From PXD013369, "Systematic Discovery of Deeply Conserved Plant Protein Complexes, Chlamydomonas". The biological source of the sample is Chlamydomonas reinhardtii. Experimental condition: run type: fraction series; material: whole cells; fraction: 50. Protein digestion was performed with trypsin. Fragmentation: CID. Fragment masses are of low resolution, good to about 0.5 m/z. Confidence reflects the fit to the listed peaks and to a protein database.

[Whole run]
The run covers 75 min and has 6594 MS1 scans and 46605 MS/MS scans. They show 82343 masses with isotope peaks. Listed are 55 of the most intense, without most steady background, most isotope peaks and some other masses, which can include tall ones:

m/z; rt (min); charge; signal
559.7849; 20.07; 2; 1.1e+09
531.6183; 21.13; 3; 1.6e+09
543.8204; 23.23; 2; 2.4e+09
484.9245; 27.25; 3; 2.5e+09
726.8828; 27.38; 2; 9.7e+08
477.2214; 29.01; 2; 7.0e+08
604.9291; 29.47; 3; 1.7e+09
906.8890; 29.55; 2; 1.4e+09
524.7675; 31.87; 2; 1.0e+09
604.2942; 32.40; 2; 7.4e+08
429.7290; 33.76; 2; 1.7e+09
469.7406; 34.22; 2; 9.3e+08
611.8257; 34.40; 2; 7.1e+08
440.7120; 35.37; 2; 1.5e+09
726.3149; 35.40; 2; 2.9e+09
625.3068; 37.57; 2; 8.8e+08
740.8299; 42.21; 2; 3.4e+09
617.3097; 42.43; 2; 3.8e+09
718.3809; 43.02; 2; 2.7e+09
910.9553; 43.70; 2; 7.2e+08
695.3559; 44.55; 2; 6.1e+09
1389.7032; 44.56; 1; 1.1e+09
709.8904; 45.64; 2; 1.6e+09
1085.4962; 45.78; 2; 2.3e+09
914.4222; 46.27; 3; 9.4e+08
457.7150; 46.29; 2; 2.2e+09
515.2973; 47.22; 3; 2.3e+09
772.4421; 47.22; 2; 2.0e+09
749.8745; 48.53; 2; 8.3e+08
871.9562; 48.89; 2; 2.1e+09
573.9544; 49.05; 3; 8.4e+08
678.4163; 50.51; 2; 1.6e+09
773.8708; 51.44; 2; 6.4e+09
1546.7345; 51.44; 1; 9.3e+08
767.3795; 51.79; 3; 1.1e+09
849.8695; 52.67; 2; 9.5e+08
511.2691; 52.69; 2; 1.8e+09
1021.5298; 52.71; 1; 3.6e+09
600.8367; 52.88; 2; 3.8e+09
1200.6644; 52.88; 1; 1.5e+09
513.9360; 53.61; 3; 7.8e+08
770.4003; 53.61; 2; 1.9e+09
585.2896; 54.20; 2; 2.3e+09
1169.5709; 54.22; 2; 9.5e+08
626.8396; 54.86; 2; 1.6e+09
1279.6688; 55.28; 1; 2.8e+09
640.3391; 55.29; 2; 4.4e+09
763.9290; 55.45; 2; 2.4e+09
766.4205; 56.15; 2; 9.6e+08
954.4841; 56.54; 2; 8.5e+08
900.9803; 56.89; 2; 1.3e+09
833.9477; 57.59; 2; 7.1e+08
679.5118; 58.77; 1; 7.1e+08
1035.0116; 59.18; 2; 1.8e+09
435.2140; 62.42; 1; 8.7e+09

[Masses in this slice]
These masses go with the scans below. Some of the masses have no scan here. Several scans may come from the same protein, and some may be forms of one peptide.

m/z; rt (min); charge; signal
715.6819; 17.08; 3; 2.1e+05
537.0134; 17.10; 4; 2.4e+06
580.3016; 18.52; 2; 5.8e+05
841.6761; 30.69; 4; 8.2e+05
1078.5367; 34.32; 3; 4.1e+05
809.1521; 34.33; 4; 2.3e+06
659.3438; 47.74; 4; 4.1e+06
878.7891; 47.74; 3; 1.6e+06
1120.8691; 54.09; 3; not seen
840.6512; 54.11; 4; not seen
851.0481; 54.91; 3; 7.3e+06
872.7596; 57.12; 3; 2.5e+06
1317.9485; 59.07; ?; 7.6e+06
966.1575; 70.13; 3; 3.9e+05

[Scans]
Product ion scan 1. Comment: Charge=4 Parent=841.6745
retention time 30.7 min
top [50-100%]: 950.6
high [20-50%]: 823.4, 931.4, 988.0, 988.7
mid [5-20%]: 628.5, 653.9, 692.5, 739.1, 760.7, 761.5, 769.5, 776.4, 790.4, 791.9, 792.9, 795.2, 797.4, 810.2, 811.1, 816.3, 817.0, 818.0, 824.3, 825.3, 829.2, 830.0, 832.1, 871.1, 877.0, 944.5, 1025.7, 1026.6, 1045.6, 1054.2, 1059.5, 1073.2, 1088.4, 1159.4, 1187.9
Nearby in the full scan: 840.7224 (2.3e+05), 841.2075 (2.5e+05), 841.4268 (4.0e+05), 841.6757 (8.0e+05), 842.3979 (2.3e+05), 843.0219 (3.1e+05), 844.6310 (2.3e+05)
Top hit: VSTLIGYGSPNKADSHDVHGAPLGPDETAATRK with an M+2 precursor
Assignment confidence: 85%
Alternative assignments: VSTLIGYGSPN[+0.9840]KADSHDVHGAPLGPDETAATRK with an M+1 precursor (15%)
The extra dalton could be deamidation or an isotope peak.
From: transketolase (CHLRE_02g080200v5, A8IAN1)
Fragments explained for the first candidate: y28+++ = 950.6 | y29+++ = 988.0 | y9 = 988.7 | y27+++ = 931.4 | y26+++ = 877.0 | y19+++ = 653.9 | b21++ = 1054.2 | y31+++ = 1059.5 | y12++ = 628.5 | b24++ = 1187.9 | y7 = 776.4 | y10 = 1045.6 | b23++ = 1159.4 | y21++ = 1073.2

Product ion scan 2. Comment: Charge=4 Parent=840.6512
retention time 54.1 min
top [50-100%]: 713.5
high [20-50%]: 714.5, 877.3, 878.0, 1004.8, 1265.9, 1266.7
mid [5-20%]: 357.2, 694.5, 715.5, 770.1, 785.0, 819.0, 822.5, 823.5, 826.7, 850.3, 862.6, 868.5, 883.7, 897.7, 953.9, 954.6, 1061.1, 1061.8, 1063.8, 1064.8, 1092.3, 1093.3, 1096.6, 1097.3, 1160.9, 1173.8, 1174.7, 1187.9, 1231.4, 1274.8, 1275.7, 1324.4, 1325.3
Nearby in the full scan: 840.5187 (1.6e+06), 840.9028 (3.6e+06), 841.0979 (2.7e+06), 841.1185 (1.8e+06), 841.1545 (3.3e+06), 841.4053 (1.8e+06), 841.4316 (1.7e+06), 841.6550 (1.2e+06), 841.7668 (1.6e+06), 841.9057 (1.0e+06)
Top hit: FVLSAGHGSMFQYSMMHLTGYDSVPLDQIK
Assignment confidence: 70%
From: transketolase (CHLRE_02g080200v5, A8IAN1), if the peptide is right
Peaks accounted for: y6 = 713.5 | b23-H2O++ = 1265.9 | y6 M+1 = 714.5 | b24++ or y23++ = 1324.4 | b23++ = 1274.8 | b19++ = 1063.8 | b15++ = 822.5 | b20++ = 1092.3 | y23+++ = 883.7 | b21++ = 1173.8 | b22++ = 1231.4

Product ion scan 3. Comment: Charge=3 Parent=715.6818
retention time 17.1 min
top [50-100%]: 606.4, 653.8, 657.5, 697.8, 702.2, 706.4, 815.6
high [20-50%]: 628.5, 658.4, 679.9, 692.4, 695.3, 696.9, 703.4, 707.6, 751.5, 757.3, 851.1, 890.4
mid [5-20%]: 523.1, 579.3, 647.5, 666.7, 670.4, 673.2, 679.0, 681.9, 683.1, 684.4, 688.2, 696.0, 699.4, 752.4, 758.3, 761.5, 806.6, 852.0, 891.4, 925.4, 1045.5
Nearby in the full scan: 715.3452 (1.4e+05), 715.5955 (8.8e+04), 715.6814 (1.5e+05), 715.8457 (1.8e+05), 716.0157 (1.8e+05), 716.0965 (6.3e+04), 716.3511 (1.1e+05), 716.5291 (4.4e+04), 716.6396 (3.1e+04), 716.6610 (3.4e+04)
Top hit: ADSHDVHGAPLGPDETAATRK
Assignment confidence: 90%
From: transketolase (CHLRE_02g080200v5, A8IAN1)
Peaks accounted for: y19+++ = 653.8 | y12++ = 628.5 | b9 = 890.4 | y14++ = 692.4 | y10 = 1045.5 | b12++ or y17+++ = 579.3 | y10++ = 523.1 | y6 = 647.5

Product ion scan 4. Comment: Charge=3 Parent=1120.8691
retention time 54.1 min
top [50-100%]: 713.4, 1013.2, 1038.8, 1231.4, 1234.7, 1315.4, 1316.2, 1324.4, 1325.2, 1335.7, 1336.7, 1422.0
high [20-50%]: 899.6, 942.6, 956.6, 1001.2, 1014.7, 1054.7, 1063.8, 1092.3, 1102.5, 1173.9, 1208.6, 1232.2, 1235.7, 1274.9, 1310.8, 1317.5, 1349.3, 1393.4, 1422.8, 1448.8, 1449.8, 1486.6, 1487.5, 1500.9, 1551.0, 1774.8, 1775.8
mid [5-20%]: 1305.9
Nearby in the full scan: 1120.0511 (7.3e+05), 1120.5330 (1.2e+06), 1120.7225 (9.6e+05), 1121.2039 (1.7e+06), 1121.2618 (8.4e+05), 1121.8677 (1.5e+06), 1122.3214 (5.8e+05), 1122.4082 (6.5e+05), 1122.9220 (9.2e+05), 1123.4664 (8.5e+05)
Top hit: FVLSAGHGSMFQYSMMHLTGYDSVPLDQIK with an M+1 precursor
Assignment confidence: 85%
From: transketolase (CHLRE_02g080200v5, A8IAN1)
Peaks accounted for: b24++ or y23++ = 1324.4 | y6 = 713.4 | y12 = 1335.7 | b22++ = 1231.4 | y25++ = 1422.0 | y11 = 1234.7 | b18++ = 1013.2 | y12 M+1 = 1336.7 | y28+++ = 1038.8 | b17++ = 956.6 | b19++ = 1063.8 | y8 = 899.6 | y11 M+1 = 1235.7 | y13 = 1448.8 | b16 = 1774.8 | y24++ = 1393.4 | y27+++ = 1001.2 | b23++ = 1274.9 | b28++ = 1551.0 | y13 M+1 = 1449.8 | y27++ = 1500.9 | y9 = 1014.7 | b27++ = 1486.6 | b16 M+1 = 1775.8 | b21++ = 1173.9 | b19-H2O++ = 1054.7 | b20++ = 1092.3

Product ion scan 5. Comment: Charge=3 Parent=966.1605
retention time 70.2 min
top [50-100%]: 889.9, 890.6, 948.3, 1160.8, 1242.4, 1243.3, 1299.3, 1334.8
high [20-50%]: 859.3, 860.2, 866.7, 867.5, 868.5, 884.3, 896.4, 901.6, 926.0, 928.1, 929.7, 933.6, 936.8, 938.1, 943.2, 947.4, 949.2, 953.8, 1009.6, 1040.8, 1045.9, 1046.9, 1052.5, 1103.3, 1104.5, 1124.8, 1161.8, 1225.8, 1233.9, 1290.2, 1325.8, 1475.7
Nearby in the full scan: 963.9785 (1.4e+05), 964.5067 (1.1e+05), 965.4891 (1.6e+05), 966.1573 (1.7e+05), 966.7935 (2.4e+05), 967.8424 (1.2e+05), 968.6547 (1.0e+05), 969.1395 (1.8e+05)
Top hit: LIALYDDNKISIDGHTDISFTEDVAK with an M+3 precursor
Assignment confidence: 70%
Alternative assignments: LIALYDDN[+0.9840]KISIDGHTDISFTEDVAK with an M+2 precursor (15%)
The extra dalton could be deamidation or an isotope peak.
From: transketolase (CHLRE_02g080200v5, A8IAN1)
Fragments explained for the first candidate: y22++ = 1242.4 | y24+++ = 889.9 | y21++ = 1160.8 | b17++ = 943.2 | y9 = 1009.6 | y19++ = 1045.9 | y8 = 896.4 | y20++ = 1103.3 | y11 = 1225.8

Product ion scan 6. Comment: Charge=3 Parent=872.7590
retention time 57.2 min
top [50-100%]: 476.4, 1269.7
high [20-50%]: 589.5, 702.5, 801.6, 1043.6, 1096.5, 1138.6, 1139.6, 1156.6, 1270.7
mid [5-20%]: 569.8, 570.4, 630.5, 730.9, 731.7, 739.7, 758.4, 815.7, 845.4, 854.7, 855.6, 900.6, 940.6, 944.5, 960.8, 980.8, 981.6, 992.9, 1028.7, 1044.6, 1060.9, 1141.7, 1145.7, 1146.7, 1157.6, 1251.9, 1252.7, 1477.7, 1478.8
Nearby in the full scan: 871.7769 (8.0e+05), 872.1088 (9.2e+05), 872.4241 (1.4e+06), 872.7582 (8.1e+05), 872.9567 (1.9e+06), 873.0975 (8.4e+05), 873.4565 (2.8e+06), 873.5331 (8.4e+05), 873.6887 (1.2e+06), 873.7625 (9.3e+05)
Top hit: unassigned

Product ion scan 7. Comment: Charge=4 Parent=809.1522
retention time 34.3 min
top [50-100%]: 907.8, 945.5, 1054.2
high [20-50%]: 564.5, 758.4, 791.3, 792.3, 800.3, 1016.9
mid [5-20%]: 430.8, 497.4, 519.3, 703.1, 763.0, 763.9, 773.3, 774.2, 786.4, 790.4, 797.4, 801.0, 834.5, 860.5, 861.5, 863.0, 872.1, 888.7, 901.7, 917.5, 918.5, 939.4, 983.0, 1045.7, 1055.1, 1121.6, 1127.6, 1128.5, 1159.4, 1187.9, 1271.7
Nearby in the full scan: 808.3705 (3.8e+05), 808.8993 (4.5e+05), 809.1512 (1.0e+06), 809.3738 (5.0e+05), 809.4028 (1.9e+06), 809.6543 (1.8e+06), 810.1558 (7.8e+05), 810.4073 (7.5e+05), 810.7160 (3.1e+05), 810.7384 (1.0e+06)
Top hit: VSTLIGYGSPNKADSHDVHGAPLGPDETAATR
Assignment confidence: 99%
From: transketolase (CHLRE_02g080200v5, A8IAN1)
Peaks accounted for: y27+++ = 907.8 | y28+++ = 945.5 | b21++ = 1054.2 | b24+++ = 792.3 | y11++ = 564.5 | y30+++ = 1016.9 | b8 = 791.3 | b24++ = 1187.9 | y9 = 917.5 | y8 = 860.5 | y26+++ = 888.7 | y31+++ or b21-NH3++ = 1045.7 | y29+++ = 983.0 | b23++ = 1159.4 | b23+++ = 773.3 | y11 = 1127.6 | b5-NH3 = 497.4 | y8++ = 430.8 | y9 M+1 = 918.5 | b17++ = 872.1 | y11 M+1 = 1128.5 | y8 M+1 = 861.5 | y5 = 519.3 | b13-NH3 = 1271.7

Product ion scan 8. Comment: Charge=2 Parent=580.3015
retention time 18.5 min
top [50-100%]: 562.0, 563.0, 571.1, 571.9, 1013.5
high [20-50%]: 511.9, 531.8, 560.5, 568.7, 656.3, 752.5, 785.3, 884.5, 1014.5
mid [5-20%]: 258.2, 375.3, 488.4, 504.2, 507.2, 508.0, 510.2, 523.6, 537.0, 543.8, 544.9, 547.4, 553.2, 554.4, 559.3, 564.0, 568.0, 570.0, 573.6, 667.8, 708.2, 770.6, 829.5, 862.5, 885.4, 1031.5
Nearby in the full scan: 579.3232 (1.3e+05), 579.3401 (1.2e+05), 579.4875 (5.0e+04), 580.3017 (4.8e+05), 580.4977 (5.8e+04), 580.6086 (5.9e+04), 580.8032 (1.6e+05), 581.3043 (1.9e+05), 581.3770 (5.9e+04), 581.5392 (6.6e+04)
Top hit: PSISRDEVEK
Assignment confidence: 99%
From: transketolase (CHLRE_02g080200v5, A8IAN1)
Peaks accounted for: p-H2O++ = 571.1 | b9 = 1013.5 | b8 = 884.5 | b6 = 656.3 | b9 M+1 = 1014.5 | y9++ = 531.8 | b7 = 785.3 | y4 = 504.2 | b9++ = 507.2 | b8 M+1 = 885.4 | y8++ = 488.4 | y7 = 862.5 | y3 = 375.3

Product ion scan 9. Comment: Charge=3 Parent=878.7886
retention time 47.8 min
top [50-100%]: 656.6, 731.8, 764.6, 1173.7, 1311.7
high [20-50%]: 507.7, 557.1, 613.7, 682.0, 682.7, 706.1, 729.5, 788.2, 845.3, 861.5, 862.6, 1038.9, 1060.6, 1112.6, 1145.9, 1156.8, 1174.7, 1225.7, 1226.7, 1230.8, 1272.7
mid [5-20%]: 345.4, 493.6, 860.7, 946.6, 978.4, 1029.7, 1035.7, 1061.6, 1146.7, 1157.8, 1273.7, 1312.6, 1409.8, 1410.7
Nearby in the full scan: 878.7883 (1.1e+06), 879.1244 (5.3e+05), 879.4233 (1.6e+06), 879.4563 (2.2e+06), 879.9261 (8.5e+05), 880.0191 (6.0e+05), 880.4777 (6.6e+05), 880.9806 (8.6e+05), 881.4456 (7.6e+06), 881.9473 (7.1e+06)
Top hit: RYEALGWHVIHVINGNTDVDGLR
Assignment confidence: 99%
From: transketolase (CHLRE_02g080200v5, A8IAN1)
Peaks accounted for: y11 = 1173.7 | b12++ = 731.8 | b11++ = 682.0 | b20++ = 1145.9 | y11 M+1 = 1174.7 | y10 = 1060.6 | b8++ = 507.7 | b9++ = 557.1 | b10 = 1225.7 | y12 = 1272.7 | b14++ = 845.3 | b13++ = 788.2 | b10 M+1 = 1226.7 | b10++ = 613.7 | y20+++ = 729.5 | b22++ or y22-H2O++ = 1230.8 | b18++ = 1038.9 | b9 = 1112.6 | y13 = 1409.8 | y9 = 946.6 | y12 M+1 = 1273.7 | y10 M+1 = 1061.6 | b18-H2O++ = 1029.7 | y3 = 345.4 | y13 M+1 = 1410.7

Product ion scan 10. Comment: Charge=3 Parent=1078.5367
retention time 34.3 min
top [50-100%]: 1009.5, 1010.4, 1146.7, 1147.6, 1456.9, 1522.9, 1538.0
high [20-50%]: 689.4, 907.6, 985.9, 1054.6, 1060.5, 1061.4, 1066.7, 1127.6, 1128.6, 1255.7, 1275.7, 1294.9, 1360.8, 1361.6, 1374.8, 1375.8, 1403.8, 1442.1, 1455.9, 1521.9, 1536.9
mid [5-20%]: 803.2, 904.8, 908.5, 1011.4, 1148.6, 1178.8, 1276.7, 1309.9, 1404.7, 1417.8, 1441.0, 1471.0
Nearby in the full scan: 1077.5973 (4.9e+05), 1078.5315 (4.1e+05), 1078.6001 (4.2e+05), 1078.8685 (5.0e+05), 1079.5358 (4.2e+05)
Top hit: VSTLIGYGSPNKADSHDVHGAPLGPDETAATR
Assignment confidence: 60%
From: transketolase (CHLRE_02g080200v5, A8IAN1), if the peptide is right
Peaks accounted for: y27++ = 1360.8 | y11 = 1127.6 | y11 M+1 = 1128.6 | y13 = 1255.7 | b14 = 1403.8 | b14 M+1 = 1404.7 | b30-H2O++ = 1471.0 | y23++ or b24-H2O++ = 1178.8

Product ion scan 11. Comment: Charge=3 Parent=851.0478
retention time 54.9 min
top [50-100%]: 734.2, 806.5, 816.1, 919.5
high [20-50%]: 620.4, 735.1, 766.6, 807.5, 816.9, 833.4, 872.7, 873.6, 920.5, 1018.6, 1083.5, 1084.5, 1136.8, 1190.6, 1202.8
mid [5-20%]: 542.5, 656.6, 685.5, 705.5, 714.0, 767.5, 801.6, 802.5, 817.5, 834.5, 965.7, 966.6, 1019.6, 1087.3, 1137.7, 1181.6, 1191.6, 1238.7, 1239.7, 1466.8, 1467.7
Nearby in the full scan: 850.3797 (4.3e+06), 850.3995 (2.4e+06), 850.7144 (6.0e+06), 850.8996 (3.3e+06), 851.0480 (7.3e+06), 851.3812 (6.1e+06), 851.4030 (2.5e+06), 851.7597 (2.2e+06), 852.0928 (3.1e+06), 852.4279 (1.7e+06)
Top hit: SGHPGMPMGC[+57.0215]APMGYVLWNEVMK with an M+2 precursor
Assignment confidence: 99%
From: transketolase (CHLRE_02g080200v5, A8IAN1)
Peaks accounted for: b16++ = 816.1 | y6 = 806.5 | y7 = 919.5 | y12++ = 734.2 | b15++ = 766.6 | b11 = 1083.5 | b17++ = 872.7 | y6 M+1 = 807.5 | y7 M+1 = 920.5 | y8 = 1018.6 | y5 = 620.4 | b11 M+1 = 1084.5 | b21++ = 1136.8 | b18++ = 965.7 | y10 = 1238.7 | y8 M+1 = 1019.6 | b13++ = 656.6 | y12 = 1466.8 | y12 M+1 = 1467.7 | y10 M+1 = 1239.7 | b20++ = 1087.3 | y9 = 1181.6 | y11++ = 685.5 | y21+++ = 802.5 | b11++ = 542.5

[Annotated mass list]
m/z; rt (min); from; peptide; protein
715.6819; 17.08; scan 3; ADSHDVHGAPLGPDETAATRK; transketolase (A8IAN1)
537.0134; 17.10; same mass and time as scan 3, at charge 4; ADSHDVHGAPLGPDETAATRK; transketolase (A8IAN1)
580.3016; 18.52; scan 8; PSISRDEVEK; transketolase (A8IAN1)
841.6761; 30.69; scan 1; VSTLIGYGSPNKADSHDVHGAPLGPDETAATRK with an M+2 precursor; transketolase (A8IAN1)
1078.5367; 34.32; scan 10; VSTLIGYGSPNKADSHDVHGAPLGPDETAATR (uncertain); transketolase (A8IAN1), if the peptide is right
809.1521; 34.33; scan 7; VSTLIGYGSPNKADSHDVHGAPLGPDETAATR; transketolase (A8IAN1)
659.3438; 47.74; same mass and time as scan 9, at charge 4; RYEALGWHVIHVINGNTDVDGLR; transketolase (A8IAN1)
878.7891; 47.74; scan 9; RYEALGWHVIHVINGNTDVDGLR; transketolase (A8IAN1)
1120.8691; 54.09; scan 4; FVLSAGHGSMFQYSMMHLTGYDSVPLDQIK with an M+1 precursor; transketolase (A8IAN1)
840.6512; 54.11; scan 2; FVLSAGHGSMFQYSMMHLTGYDSVPLDQIK (uncertain); transketolase (A8IAN1), if the peptide is right
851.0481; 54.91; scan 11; SGHPGMPMGC[+57.0215]APMGYVLWNEVMK with an M+2 precursor; transketolase (A8IAN1)
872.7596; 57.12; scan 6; unknown; -
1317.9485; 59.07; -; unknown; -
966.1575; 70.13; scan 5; LIALYDDNKISIDGHTDISFTEDVAK with an M+3 precursor (uncertain); transketolase (A8IAN1)

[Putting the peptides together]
- Scans 1, 3, 4, 5, 7, 8, 9 and 11: 8 peptides of transketolase (CHLRE_02g080200v5, A8IAN1). These scans cover residues 48-57, 75-97, 111-140, 231-279 and 297-329 of its 718 residues. Scans 2 and 10 may belong here too.